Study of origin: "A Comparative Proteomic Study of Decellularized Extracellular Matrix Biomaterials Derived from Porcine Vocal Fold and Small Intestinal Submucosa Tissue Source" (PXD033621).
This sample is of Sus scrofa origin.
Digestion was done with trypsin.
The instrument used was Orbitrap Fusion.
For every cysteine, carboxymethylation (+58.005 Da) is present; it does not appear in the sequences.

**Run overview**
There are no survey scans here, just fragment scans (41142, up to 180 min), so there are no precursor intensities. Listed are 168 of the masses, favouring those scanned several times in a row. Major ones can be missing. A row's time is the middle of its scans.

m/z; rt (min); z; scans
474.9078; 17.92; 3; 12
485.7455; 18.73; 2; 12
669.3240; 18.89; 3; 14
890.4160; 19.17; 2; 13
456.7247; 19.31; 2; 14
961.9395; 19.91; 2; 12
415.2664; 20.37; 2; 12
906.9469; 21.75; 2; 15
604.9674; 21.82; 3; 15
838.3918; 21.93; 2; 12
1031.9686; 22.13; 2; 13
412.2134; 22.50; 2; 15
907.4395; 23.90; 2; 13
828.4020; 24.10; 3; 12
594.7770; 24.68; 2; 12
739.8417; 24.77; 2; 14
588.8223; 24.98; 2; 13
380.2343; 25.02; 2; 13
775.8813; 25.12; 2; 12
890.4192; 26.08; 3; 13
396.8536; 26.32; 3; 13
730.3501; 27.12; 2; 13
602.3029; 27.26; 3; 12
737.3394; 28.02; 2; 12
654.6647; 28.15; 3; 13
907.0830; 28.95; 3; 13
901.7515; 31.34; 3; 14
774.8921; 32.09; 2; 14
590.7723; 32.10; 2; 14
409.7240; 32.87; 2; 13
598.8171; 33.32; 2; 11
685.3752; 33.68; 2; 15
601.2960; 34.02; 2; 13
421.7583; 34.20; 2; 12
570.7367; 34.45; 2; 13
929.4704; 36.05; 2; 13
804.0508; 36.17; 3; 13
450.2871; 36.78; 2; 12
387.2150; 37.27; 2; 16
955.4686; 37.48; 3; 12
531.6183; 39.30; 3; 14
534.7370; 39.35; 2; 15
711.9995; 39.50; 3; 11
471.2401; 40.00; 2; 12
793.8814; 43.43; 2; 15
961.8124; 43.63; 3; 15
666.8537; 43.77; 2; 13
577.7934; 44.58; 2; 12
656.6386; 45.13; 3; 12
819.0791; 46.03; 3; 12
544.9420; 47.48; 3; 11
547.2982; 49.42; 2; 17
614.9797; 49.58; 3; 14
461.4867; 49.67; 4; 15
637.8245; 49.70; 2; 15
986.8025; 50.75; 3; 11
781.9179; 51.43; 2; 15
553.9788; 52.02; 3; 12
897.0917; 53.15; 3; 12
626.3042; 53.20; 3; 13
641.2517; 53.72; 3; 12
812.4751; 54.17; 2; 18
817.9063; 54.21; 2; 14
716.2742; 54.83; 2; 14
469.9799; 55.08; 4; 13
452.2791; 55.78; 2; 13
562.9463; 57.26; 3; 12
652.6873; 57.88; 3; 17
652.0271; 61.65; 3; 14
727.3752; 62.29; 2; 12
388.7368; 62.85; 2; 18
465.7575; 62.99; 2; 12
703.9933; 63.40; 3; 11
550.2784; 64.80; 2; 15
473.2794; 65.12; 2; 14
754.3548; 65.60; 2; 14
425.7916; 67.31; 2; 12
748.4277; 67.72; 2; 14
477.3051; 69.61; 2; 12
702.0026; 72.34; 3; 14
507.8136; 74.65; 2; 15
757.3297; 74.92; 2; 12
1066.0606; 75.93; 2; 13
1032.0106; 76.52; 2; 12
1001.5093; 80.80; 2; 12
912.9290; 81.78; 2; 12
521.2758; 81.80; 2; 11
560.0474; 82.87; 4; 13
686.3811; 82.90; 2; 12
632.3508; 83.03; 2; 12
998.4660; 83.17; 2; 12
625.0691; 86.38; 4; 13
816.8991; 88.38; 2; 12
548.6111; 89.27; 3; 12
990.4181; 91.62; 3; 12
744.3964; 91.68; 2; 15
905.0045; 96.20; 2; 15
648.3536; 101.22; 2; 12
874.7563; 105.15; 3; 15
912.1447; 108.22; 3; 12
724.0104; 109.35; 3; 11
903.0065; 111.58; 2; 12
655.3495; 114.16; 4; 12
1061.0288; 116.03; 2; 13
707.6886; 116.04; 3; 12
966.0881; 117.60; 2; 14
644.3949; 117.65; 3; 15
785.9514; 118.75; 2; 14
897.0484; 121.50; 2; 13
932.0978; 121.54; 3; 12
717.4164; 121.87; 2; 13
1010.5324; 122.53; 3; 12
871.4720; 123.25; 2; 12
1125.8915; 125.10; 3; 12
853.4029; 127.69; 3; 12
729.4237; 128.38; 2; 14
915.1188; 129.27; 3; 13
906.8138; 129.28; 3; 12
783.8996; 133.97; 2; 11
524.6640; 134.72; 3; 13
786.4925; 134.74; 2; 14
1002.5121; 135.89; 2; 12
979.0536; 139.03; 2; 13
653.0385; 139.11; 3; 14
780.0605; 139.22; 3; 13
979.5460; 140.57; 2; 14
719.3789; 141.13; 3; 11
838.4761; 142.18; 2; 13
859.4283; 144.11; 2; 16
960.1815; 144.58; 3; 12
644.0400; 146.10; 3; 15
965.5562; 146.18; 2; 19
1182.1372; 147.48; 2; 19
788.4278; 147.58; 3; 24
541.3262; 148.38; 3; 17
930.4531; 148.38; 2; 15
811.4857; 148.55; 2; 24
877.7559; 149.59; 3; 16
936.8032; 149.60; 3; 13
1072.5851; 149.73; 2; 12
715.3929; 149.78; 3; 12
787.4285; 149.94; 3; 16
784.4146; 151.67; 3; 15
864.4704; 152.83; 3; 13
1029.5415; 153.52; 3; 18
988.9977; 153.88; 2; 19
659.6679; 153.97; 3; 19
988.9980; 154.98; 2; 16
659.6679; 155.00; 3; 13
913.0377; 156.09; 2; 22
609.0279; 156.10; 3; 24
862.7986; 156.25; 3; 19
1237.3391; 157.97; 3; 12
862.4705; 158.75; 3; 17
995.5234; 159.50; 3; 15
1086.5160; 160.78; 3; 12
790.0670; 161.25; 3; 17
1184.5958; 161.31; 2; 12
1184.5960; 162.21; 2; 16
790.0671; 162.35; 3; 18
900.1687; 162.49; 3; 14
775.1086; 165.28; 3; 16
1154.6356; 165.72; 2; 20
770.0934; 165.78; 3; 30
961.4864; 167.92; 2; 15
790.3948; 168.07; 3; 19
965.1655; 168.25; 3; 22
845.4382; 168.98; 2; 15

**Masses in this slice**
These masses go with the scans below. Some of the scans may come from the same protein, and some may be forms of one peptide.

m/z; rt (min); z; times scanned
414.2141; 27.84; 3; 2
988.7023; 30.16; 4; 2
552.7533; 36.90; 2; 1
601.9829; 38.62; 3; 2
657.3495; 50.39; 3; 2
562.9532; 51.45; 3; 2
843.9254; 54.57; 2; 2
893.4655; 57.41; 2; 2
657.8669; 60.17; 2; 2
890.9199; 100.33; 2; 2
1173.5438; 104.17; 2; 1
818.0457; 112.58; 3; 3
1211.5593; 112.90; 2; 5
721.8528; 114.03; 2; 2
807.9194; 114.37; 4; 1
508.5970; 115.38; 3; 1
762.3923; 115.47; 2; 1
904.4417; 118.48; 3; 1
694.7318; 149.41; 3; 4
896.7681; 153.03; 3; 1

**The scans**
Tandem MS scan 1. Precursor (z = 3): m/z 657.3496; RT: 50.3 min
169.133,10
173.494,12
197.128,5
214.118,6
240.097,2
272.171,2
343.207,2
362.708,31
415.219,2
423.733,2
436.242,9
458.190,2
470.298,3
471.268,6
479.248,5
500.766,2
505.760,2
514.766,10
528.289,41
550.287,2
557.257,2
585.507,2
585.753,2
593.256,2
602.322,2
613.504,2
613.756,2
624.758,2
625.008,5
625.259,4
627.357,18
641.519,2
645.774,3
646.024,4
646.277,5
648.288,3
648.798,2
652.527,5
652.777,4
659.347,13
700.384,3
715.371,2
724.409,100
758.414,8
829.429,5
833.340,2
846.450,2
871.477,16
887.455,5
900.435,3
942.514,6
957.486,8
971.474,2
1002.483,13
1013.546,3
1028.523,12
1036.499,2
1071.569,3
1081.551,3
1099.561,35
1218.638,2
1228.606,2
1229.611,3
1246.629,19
Plausible peptides:
* KVLETEEQAAFPVGGAAPR | 99%
Ion assignments: y2 +PR (272.171), y3 +A (343.207), y5 +GA (471.268), y6 +G (528.289), y7 +V (627.357), y8 +P (724.409), y8^2+ (362.708), y9 +F (871.477), y9^2+ (436.242), y10 +A (942.514), y11 +A (1013.546), b4 (470.298), b6 +TE (700.384), b7 +E (829.429), b7^2+ (415.219), b8 +Q (957.486), b8^2+ (479.248), b9 +A (1028.523), b9^2+ (514.766), b10 +A (1099.561), b10^2+ (550.287), b11 +F (1246.629), b9-H2O^2+ (505.760), b10-H2O (1081.551), b11-NH3 (1229.611), a10 (1071.569), a11 (1218.638), internal PV-CO (169.133), internal PV (197.128), internal EEQA (458.190)
Likely also present: VNVDEVGGEALGR, 2+, precursor 657.84. Ions: b2 (214.118), b5 (557.257), y6 (602.322), y7 (659.347), y8 (758.414), y9 (887.455), y10 (1002.483)

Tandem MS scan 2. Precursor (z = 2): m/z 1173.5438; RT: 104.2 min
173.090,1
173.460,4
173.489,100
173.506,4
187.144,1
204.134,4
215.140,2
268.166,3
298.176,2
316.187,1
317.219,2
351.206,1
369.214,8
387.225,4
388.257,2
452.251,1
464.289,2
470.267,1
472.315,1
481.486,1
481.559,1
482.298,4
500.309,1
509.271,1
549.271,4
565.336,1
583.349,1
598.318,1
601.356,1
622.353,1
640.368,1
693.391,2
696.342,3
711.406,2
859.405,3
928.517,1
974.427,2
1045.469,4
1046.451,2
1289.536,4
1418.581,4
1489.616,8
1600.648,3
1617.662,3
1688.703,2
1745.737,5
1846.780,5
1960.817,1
Plausible peptides:
* ATLTITGAQAEDEADYFCALGK | 99%
Ion assignments: y2 +GK (204.134), y3 +L (317.219), y4 +A (388.257), y5 +C (549.271), y6 +F (696.342), y7 +Y (859.405), y8 +D (974.427), y9 +A (1045.469), y11 +DE (1289.536), y12 +E (1418.581), y13 +A (1489.616), y14 +Q (1617.662), y15 +A (1688.703), y16 +G (1745.737), y17 +T (1846.780), b2 +AT (173.090), b4 +LT (387.225), b5 +I (500.309), b6 +T (601.356), b10 (928.517), y14-NH3 (1600.648), b3-H2O (268.166), b4-H2O (369.214), b5-H2O (482.298), b6-H2O (583.349), b7-H2O (640.368), b8-H2O (711.406), a5 (472.315), internal TLT-H2O (298.176), internal TLT (316.187)

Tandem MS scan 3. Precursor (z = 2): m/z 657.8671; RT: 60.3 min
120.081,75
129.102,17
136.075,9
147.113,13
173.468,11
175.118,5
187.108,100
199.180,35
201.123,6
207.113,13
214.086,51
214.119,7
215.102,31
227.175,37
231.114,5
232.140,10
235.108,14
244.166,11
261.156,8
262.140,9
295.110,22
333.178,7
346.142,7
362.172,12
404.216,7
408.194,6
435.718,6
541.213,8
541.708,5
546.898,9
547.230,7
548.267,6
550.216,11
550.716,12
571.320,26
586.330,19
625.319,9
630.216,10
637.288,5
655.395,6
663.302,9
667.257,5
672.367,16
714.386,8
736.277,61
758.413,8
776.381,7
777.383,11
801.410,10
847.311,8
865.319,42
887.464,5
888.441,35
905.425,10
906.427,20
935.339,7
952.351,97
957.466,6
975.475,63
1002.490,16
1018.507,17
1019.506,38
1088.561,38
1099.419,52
Plausible peptides:
* LLLSSETPIEGR | 99%
Ion assignments: y1 +R (175.118), y2 +G (232.140), y5 +PIE (571.320), y6 +T (672.367), y7 +E (801.410), y8 +S (888.441), y9 +S (975.475), y10 +L (1088.561), b2 +LL (227.175), y8-H2O^2+ (435.718), y9-H2O (957.466), a2 (199.180)

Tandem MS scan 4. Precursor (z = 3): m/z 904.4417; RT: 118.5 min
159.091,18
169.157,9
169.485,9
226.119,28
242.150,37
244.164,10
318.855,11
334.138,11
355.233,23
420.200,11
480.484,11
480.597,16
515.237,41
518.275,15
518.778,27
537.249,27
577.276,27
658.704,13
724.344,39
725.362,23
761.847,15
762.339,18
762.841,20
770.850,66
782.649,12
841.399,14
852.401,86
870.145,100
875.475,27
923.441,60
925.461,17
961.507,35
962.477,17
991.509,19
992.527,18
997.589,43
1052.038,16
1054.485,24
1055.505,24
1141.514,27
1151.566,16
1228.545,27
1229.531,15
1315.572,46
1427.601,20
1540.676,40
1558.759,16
Plausible peptides:
* IQIVSFSGEPLPQSSSMAGAFSWER | 99%
Ion assignments: y4 (577.276), y5 +F (724.344), y7 +GA (852.401), y8 +A (923.441), y9 +M (1054.485), y10 +S (1141.514), y11 +S (1228.545), y12 +S (1315.572), y14 +PQ (1540.676), y14^2+ (770.850), b2 +IQ (242.150), b3 +I (355.233), b9 (961.507), y14-H2O^2+ (761.847), y14-NH3^2+ (762.339), internal PQ (226.119), imm W (159.091), y14-NH3^2+ isotope (762.841)

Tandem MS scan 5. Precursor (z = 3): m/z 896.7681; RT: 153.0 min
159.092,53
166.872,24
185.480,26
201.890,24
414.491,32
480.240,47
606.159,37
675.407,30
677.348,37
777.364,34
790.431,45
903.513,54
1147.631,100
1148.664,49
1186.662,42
Plausible peptides:
* GVDCPYLATYVDWPFLLESQVSK | 60%
* other | 40%
Ion assignments: y6 (677.348), y7 +L (790.431), y8 +L (903.513), y10 +PF (1147.631), imm W (159.092)

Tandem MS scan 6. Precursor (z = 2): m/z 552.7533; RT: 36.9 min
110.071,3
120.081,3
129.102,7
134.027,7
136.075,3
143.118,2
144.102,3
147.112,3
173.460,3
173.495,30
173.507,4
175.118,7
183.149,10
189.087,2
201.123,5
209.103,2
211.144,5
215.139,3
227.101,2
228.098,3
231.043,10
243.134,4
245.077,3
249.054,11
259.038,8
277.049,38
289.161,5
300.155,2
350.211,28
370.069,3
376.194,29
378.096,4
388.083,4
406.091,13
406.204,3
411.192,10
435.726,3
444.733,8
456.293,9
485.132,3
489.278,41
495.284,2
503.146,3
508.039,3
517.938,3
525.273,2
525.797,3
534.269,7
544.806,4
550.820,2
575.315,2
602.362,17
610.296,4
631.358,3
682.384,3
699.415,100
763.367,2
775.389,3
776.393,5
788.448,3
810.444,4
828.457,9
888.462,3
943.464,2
Plausible peptides:
* CDEPILSNR | 99%
Ion assignments: y1 +R (175.118), y2 +N (289.161), y3 +S (376.194), y4 +L (489.278), y5 +I (602.362), y6 +P (699.415), y6^2+ (350.211), y7 +E (828.457), b2 +CD (277.049), b3 +E (406.091), b4 +P (503.146), y6-NH3 (682.384), y7-H2O (810.444), b2-H2O (259.038), b3-H2O (388.083), b4-H2O (485.132), a1 (134.027), a2 (249.054), a3 (378.096), internal PI-CO (183.149), internal LS (201.123), internal PI (211.144), internal EP (227.101), internal DE (245.077)

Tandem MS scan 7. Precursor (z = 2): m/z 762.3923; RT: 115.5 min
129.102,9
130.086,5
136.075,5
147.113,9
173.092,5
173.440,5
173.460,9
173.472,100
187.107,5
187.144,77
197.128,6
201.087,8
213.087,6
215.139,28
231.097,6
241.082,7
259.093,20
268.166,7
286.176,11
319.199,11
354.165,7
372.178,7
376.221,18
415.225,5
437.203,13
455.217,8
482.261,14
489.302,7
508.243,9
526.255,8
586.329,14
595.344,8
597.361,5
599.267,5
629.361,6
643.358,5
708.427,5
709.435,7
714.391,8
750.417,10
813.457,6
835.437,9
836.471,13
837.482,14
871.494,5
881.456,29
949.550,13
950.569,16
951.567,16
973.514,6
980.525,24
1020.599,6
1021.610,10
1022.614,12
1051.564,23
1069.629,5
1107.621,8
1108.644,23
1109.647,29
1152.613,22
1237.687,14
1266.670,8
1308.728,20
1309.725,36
Plausible peptides:
* EELTAVMNFLTQK | 99%
Ion assignments: y1 +K (147.113), y3 +TQ (376.221), y4 +L (489.302), y6 +NF (750.417), y7 +M (881.456), y8 +V (980.525), y9 +A (1051.564), y10 +T (1152.613), b2 +EE (259.093), b3 +L (372.178), y1-H2O (129.102), y1-NH3 (130.086), b2-H2O (241.082), b3-H2O (354.165), b4-H2O (455.217), b5-H2O (526.255), a2 (231.097), internal LTA-H2O (268.166), internal LTA (286.176)

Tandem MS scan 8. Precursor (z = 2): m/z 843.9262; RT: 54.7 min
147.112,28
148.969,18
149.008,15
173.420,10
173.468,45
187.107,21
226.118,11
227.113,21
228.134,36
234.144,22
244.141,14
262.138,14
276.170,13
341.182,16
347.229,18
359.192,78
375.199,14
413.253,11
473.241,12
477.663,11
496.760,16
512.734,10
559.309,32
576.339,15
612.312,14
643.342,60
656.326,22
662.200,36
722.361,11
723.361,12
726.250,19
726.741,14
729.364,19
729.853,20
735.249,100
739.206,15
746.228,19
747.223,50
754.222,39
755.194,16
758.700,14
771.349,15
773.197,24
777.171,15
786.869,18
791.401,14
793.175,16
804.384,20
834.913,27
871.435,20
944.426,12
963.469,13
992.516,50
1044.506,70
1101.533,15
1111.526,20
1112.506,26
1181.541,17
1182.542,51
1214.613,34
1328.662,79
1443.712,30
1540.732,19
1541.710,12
Plausible peptides:
* SRPTSITWDGLNPDK | 99%
Ion assignments: y1 +K (147.112), y2 +D (262.138), y3 +P (359.192), y4 +N (473.241), y6 +GL (643.342), y13 (1443.712), y13^2+ (722.361), b2 +SR (244.141), b9 (1044.506), b10 +G (1101.533), b11 +L (1214.613), b12 +N (1328.662), b14 +PD (1540.732), y3-H2O (341.182), y14-H2O^2+ (791.401), b2-NH3 (227.113), b12-NH3^2+ (656.326), precursor-H2O^2+ (834.913)

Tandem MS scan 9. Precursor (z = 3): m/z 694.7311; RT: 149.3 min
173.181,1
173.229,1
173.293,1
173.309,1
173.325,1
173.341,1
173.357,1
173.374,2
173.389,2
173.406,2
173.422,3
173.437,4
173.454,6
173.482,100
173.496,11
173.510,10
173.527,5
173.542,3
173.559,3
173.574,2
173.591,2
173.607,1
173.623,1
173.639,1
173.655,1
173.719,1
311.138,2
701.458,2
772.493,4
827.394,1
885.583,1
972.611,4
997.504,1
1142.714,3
Plausible peptides:
* EAQLAAENLGISLATLLLNK | 90%
Ion assignments: y6 (701.458), y7 +A (772.493), y8 +L (885.583), y9 +S (972.611), y11 +GI (1142.714), b8 (827.394), b10 +LG (997.504), b3-H2O (311.138)

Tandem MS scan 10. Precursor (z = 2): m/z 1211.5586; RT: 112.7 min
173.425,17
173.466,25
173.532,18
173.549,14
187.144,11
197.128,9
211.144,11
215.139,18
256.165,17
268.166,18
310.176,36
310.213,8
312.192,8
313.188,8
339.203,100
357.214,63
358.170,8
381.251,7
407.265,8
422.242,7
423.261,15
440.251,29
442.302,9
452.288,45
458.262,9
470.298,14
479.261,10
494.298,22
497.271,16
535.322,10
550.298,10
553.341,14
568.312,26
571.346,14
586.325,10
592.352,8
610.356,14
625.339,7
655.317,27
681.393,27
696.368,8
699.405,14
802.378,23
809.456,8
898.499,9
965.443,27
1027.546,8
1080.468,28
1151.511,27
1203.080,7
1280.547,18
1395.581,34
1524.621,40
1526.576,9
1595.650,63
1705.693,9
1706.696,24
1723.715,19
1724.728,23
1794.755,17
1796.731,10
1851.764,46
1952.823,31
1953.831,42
Plausible peptides:
* AALTITGAQAEDEADYFCALYK | 99%
Ion assignments: y2 +YK (310.176), y3 +L (423.261), y4 +A (494.298), y5 +C (655.317), y6 +F (802.378), y7 +Y (965.443), y8 +D (1080.468), y9 +A (1151.511), y10 +E (1280.547), y11 +D (1395.581), y12 +E (1524.621), y13 +A (1595.650), y14 +Q (1723.715), y15 +A (1794.755), y16 +G (1851.764), y17 +T (1952.823), b3 +AAL (256.165), b4 +T (357.214), b5 +I (470.298), b6 +T (571.346), b8 +GA (699.405), b10 +QA (898.499), b11 +E (1027.546), y14-H2O (1705.693), y14-NH3 (1706.696), b4-H2O (339.203), b5-H2O (452.288), b6-H2O (553.341), b7-H2O (610.356), b8-H2O (681.393), b9-H2O (809.456), a5 (442.302), internal LT-CO (187.144), internal LT-H2O (197.128), internal LT (215.139), internal TGAQ (358.170), y14 isotope (1724.728), y17 isotope (1953.831)

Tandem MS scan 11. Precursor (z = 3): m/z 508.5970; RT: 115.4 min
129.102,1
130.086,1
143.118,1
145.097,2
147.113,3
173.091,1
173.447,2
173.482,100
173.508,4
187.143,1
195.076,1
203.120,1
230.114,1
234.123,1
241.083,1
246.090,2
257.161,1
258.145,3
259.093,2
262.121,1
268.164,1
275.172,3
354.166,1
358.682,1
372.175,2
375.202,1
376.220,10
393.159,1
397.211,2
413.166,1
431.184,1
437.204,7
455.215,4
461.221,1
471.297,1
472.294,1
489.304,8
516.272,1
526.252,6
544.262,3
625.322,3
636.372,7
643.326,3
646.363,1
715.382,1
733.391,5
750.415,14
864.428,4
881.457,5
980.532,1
The same neutral mass as scan 7, at another charge and at about the same time. Shared peaks include that scan's b2, b3, y1, y3, y4, y6, y7 and y8.
Plausible peptides:
* EELTAVMNFLTQK | 99%
Ion assignments: y1 +K (147.113), y2 +Q (275.172), y3 +T (376.220), y4 +L (489.304), y5 +F (636.372), y6 +N (750.415), y7 +M (881.457), y8 +V (980.532), b2 +EE (259.093), b3 +L (372.175), b5 +TA (544.262), b6 +V (643.326), y1-H2O (129.102), y1-NH3 (130.086), y2-H2O (257.161), y2-NH3 (258.145), y4-H2O (471.297), y6-NH3 (733.391), y7-NH3 (864.428), b2-H2O (241.083), b3-H2O (354.166), b4-H2O (455.215), b5-H2O (526.252), b6-H2O (625.322), internal NFL (375.202), internal MNF (393.159)

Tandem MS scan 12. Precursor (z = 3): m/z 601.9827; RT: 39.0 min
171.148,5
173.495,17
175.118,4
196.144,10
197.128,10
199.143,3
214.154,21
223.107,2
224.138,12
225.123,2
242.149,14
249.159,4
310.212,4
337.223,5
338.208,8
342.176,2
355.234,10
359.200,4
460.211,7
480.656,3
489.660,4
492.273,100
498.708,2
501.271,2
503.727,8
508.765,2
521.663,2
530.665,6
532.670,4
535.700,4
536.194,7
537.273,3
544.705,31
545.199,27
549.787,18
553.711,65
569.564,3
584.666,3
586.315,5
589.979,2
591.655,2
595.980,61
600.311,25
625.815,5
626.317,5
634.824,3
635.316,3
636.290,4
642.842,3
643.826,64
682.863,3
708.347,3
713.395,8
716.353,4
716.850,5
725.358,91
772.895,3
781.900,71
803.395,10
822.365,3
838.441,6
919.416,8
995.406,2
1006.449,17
Plausible peptides:
* QLIYSTN[Deamidated]NRPTGVPSR | 98%
Ion assignments: y1 +R (175.118), y3 +PS (359.200), y7 (713.395), y9^2+ +NR (492.273), y10^2+ +N[Deamidated] (549.787), y11^2+ +T (600.311), y12^2+ +S (643.826), y13^2+ +Y (725.358), y14^2+ +I (781.900), y15^2+ +L (838.441), b2 +QL (242.149), b3 +I (355.234), y3-NH3 (342.176), y12-H2O^2+ (634.824), y12-NH3^2+ (635.316), y13-H2O^2+ (716.353), y13-NH3^2+ (716.850), y14-H2O^2+ (772.895), b2-H2O (224.138), b2-NH3 (225.123), b3-H2O (337.223), b3-NH3 (338.208), b4-NH3 (501.271), b7-H2O (803.395), b9-H2O^2+ (537.273), a2 (214.154), precursor-H2O^3+ (595.980), internal VP (197.128)

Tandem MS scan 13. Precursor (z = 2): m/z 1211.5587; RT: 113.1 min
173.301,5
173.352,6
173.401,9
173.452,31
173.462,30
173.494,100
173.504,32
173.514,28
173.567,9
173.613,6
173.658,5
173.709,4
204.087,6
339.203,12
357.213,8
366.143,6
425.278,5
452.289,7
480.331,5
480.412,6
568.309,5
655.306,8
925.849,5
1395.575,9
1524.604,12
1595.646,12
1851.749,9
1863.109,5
The same precursor as scan 10 and at about the same time. Recurring here: that scan's b4, y5, y11, y12, y13 and y16.
Plausible peptides:
* AALTITGAQAEDEADYFCALYK | 90%
Ion assignments: y5 (655.306), y11 (1395.575), y12 +E (1524.604), y13 +A (1595.646), y16 +GAQ (1851.749), b4 (357.213), b4-H2O (339.203), b5-H2O (452.289)

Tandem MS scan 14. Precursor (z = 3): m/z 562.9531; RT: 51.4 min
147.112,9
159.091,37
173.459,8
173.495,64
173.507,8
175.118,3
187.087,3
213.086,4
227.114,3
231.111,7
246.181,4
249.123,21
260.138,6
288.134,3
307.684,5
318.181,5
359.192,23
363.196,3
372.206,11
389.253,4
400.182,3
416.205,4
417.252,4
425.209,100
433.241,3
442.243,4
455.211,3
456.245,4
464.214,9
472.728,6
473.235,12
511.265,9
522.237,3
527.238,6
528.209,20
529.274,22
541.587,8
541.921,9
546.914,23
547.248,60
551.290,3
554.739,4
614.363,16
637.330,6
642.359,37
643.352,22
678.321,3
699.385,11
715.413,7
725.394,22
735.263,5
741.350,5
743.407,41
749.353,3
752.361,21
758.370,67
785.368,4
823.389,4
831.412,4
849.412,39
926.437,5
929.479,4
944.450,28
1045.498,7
Same neutral mass as scan 8, in a different charge state, but 3 min earlier. Recurring here: scan 8's y1, y3 and y4.
Plausible peptides:
* SRPTSITWDGLNPDK | 99%
Ion assignments: y1 +K (147.112), y3 +PD (359.192), y4 +N (473.235), y7 +DGL (758.370), y8 +W (944.450), y8^2+ (472.728), y9 +T (1045.498), b4 (442.243), b5 +S (529.274), b6 +I (642.359), b7 +T (743.407), b7^2+ (372.206), b8 +W (929.479), y7-NH3 (741.350), y8-H2O (926.437), y8-NH3^2+ (464.214), b2-NH3 (227.114), b5-H2O (511.265), b7-H2O (725.394), b8-H2O^2+ (456.245), a6 (614.363), a7 (715.413), internal PD (213.086), internal TW-CO (260.138), internal TW (288.134), internal DGLN (400.182), imm W (159.091)

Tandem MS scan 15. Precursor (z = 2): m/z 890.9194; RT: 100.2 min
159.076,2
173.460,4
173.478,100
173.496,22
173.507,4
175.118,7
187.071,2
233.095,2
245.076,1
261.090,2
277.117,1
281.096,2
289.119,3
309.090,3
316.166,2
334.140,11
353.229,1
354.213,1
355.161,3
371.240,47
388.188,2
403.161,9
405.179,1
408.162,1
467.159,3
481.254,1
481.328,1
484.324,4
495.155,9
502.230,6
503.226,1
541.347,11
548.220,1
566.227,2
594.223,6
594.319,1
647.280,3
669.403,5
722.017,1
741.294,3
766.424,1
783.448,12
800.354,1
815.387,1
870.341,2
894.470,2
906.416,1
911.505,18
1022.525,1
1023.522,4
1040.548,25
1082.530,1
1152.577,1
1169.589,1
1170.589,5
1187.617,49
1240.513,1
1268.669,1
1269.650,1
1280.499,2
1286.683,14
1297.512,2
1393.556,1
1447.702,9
Plausible peptides:
* DAFCVFEQNQGLPVR | 99%
Ion assignments: y1 +R (175.118), y3 +PV (371.240), y4 +L (484.324), y5 +G (541.347), y6 +Q (669.403), y7 +N (783.448), y8 +Q (911.505), y9 +E (1040.548), y10 +F (1187.617), y10^2+ (594.319), y11 +V (1286.683), y12 +C (1447.702), b2 +DA (187.071), b3 +F (334.140), b4 +C (495.155), b5 +V (594.223), b6 +F (741.294), b7 +E (870.341), b11 (1297.512), y3-H2O (353.229), y3-NH3 (354.213), y7-NH3 (766.424), y8-NH3 (894.470), y9-NH3 (1023.522), y10-NH3 (1170.589), y11-H2O (1268.669), y11-NH3 (1269.650), b11-NH3 (1280.499), a2 (159.076), a4 (467.159), a5 (566.227), internal CV-CO (233.095), internal CV (261.090), internal FE (277.117), internal FC-CO (281.096), internal FC (309.090), internal FEQ (405.179), internal FCV (408.162)

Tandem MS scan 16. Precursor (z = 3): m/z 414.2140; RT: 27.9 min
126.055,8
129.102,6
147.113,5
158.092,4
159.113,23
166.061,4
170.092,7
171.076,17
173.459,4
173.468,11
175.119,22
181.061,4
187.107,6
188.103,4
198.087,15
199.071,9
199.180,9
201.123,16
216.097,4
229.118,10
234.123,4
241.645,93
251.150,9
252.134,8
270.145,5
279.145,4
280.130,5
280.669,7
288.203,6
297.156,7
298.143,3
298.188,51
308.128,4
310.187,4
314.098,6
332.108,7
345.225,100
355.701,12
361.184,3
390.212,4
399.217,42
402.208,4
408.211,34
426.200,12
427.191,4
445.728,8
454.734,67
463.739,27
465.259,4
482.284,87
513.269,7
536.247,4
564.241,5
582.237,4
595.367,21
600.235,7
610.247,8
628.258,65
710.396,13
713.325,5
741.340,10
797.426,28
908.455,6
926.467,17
Plausible peptides:
* QSVESDIHGLR | 99%
Ion assignments: y1 +R (175.119), y2 +L (288.203), y3 +G (345.225), y4 +H (482.284), y4^2+ (241.645), y5 +I (595.367), y5^2+ (298.188), y6 +D (710.396), y6^2+ (355.701), y7 +S (797.426), y7^2+ (399.217), y8 +E (926.467), y8^2+ (463.739), y9^2+ +V (513.269), b2 +QS (216.097), y1-NH3 (158.092), y4-NH3 (465.259), y7-H2O^2+ (390.212), y8-H2O (908.455), y8-H2O^2+ (454.734), b2-H2O (198.087), b2-NH3 (199.071), b3-H2O (297.156), b3-NH3 (298.143), b4-H2O (426.200), b6-H2O (628.258), b7-H2O (741.340), a2 (188.103), precursor-H2O^3+ (408.211), internal SV-CO (159.113), internal SV (187.107), internal VE-CO (201.123), internal VE (229.118), internal IH (251.150), internal ESD-H2O (314.098), internal ESD (332.108)

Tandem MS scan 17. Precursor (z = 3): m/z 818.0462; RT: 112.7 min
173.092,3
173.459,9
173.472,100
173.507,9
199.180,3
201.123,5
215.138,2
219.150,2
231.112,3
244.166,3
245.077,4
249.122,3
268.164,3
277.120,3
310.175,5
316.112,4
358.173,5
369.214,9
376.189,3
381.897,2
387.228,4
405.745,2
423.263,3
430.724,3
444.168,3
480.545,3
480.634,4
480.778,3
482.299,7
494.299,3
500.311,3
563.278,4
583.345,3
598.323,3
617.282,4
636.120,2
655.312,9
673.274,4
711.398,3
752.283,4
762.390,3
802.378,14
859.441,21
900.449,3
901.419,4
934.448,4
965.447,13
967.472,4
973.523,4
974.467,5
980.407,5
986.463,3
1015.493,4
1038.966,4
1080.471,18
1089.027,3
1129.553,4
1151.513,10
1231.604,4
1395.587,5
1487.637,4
Plausible peptides:
* ATLTITGAQAEDEADYFCALYK | 99%
Ion assignments: y2 +YK (310.175), y3 +L (423.263), y4 +A (494.299), y5 +C (655.312), y6 +F (802.378), y7 +Y (965.447), y8 +D (1080.471), y9 +A (1151.513), y11 +DE (1395.587), b2 +AT (173.092), b4 +LT (387.228), b5 +I (500.311), b3-H2O (268.164), b4-H2O (369.214), b5-H2O (482.299), b6-H2O (583.345), b8-H2O (711.398), internal TGAQ (358.173)

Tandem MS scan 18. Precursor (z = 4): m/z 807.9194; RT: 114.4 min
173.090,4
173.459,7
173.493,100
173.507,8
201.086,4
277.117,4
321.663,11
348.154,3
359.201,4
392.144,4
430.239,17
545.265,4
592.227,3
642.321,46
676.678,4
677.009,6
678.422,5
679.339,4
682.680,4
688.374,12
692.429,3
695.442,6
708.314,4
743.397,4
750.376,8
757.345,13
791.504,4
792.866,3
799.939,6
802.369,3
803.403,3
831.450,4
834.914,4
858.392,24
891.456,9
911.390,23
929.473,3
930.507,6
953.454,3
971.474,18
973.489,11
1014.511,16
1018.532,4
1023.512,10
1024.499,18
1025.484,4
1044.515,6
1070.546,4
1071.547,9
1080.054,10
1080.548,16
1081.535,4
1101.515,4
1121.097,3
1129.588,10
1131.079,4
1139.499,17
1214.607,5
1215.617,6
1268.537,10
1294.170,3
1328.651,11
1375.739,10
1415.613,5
Against scan 8, the neutral mass is about 1541.81 Da heavier. Shared peaks include scan 8's b9, b10, b11 and b12.
Plausible peptides:
* SRPTSITWDGLNPDKLYTLVLTDPDAPSR | 99%
Ion assignments: y3 +PSR (359.201), y4 +A (430.239), y5 +D (545.265), y6 +P (642.321), y6^2+ (321.663), y7 +D (757.345), y8 +T (858.392), y9 +L (971.474), y10 +V (1070.546), b7 (743.397), b8 +W (929.473), b9 +D (1044.515), b10 +G (1101.515), b11 +L (1214.607), b12 +N (1328.651), b15^2+ +PDK (834.914), b16^2+ +L (891.456), b18^2+ +YT (1023.512), b18^3+ (682.680), b19^2+ +L (1080.054), b20^2+ +V (1129.588), b23^2+ +LTD (1294.170), y9-H2O (953.454), b18-H2O^2+ (1014.511), b19-NH3^2+ (1071.547), precursor-H2O^4+ (803.403), b19^2+ isotope (1080.548), b11 isotope (1215.617)

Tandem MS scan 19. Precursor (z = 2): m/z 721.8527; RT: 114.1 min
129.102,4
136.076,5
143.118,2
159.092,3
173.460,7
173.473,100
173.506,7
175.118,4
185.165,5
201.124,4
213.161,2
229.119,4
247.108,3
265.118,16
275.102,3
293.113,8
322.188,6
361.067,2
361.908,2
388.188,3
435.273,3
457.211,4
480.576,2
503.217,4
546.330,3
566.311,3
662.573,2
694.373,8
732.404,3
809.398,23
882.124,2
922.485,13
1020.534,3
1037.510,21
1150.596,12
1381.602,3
Plausible peptides:
* EYLDIDQMIFR | 99%
Ion assignments: y1 +R (175.118), y2 +F (322.188), y3 +I (435.273), y4 +M (566.311), y5 +Q (694.373), y6 +D (809.398), y7 +I (922.485), y8 +D (1037.510), y9 +L (1150.596), b2 +EY (293.113), b2-H2O (275.102), b3-H2O (388.188), b4-H2O (503.217), a2 (265.118), internal LD-CO (201.124), internal LD (229.119), imm Y (136.076)

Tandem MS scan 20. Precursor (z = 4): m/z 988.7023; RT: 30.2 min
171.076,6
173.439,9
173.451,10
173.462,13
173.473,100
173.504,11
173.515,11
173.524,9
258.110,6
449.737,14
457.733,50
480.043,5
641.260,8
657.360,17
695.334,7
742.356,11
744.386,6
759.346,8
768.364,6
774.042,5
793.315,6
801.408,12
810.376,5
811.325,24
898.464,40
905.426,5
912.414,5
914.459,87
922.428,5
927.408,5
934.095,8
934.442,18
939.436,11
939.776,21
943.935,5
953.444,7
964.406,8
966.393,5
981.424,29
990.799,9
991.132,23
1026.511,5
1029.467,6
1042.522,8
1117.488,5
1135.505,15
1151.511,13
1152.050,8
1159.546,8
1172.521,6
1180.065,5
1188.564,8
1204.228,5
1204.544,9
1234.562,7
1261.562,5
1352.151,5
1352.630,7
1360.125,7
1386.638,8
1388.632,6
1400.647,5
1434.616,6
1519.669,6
Plausible peptides: no reliable match

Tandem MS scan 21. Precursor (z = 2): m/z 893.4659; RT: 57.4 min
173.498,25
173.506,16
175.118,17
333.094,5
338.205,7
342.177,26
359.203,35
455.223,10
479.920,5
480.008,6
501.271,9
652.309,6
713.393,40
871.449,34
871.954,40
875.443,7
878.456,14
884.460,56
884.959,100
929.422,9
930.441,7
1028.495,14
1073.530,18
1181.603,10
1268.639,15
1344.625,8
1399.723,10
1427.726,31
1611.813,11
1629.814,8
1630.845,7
Relative to scan 12, this peptide measures about 18.01 Da lighter. The peaks in common include scan 12's y1, y3 and y7.
Plausible peptides:
* [Gln->pyro-Glu]-QLIYSTNNRPTGVPSR | 90%
Ion assignments: y1 +R (175.118), y3 +PS (359.203), y7 (713.393), b3 +[Gln->pyro-Glu]-QLI (338.205), b4 +Y (501.271), b9 (1073.530), b13 (1427.726), b15 +PS (1611.813), y3-NH3 (342.177), y11-NH3 (1181.603), y12-NH3 (1268.639), a13 (1399.723), precursor-H2O^2+ (884.460), precursor-NH3^2+ (884.959)

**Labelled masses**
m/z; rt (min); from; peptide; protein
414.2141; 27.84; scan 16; QSVESDIHGLR; KRT18 (or a close relative)
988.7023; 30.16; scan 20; no label; -
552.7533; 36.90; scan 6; CDEPILSNR; PEBP1
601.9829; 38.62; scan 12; QLIYSTN[Deamidated]NRPTGVPSR; Ig-like domain-containing protein (A0A8D1T040)
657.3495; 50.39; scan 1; KVLETEEQAAFPVGGAAPR; Amine oxidase (A0A480TJ91)
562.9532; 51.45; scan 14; SRPTSITWDGLNPDK; PEBP1
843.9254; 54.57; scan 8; SRPTSITWDGLNPDK; PEBP1
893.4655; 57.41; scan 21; [Gln->pyro-Glu]-QLIYSTNNRPTGVPSR; Ig-like domain-containing protein (A0A8D1T040)
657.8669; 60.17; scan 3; LLLSSETPIEGR; APMAP
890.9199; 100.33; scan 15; DAFCVFEQNQGLPVR; Amine oxidase (A0A480TJ91)
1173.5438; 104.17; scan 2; ATLTITGAQAEDEADYFCALGK; a variant or close relative of Ig-like domain-containing protein (A0A8D1T040)
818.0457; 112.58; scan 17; ATLTITGAQAEDEADYFCALYK; a variant or close relative of Ig-like domain-containing protein (A0A8D1T040)
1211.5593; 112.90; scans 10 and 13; AALTITGAQAEDEADYFCALYK; Ig-like domain-containing protein (A0A8D1T040)
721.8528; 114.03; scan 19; EYLDIDQMIFR; Amine oxidase (A0A480TJ91)
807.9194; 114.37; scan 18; SRPTSITWDGLNPDKLYTLVLTDPDAPSR; PEBP1
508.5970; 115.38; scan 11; EELTAVMNFLTQK; Amine oxidase (A0A480TJ91)
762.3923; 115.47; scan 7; EELTAVMNFLTQK; Amine oxidase (A0A480TJ91)
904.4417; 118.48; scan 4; IQIVSFSGEPLPQSSSMAGAFSWER; Amine oxidase (A0A480TJ91)
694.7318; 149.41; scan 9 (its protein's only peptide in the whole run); EAQLAAENLGISLATLLLNK; HMBS (rests on one peptide)
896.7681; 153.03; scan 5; GVDCPYLATYVDWPFLLESQVSK (uncertain); Amine oxidase (A0A480TJ91), if the peptide is right

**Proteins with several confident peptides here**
- Scans 1, 4, 7, 11, 15 and 19: 5 peptides of Amine oxidase (A0A480TJ91). These scans cover residues 66-78, 175-185, 427-441, 567-585 and 605-629 of its 763 residues. Scan 5 may belong here too.
- Scans 2, 10, 12, 13, 17 and 21: 4 peptides of Ig-like domain-containing protein (A0A8D1T040) or of its close relatives.
- Scans 6, 8, 14 and 18: 3 peptides of Phosphatidylethanolamine-binding protein 1 (PEBP1, A0A8D1IYQ4). These scans cover residues 48-76 and 133-141 of its 187 residues.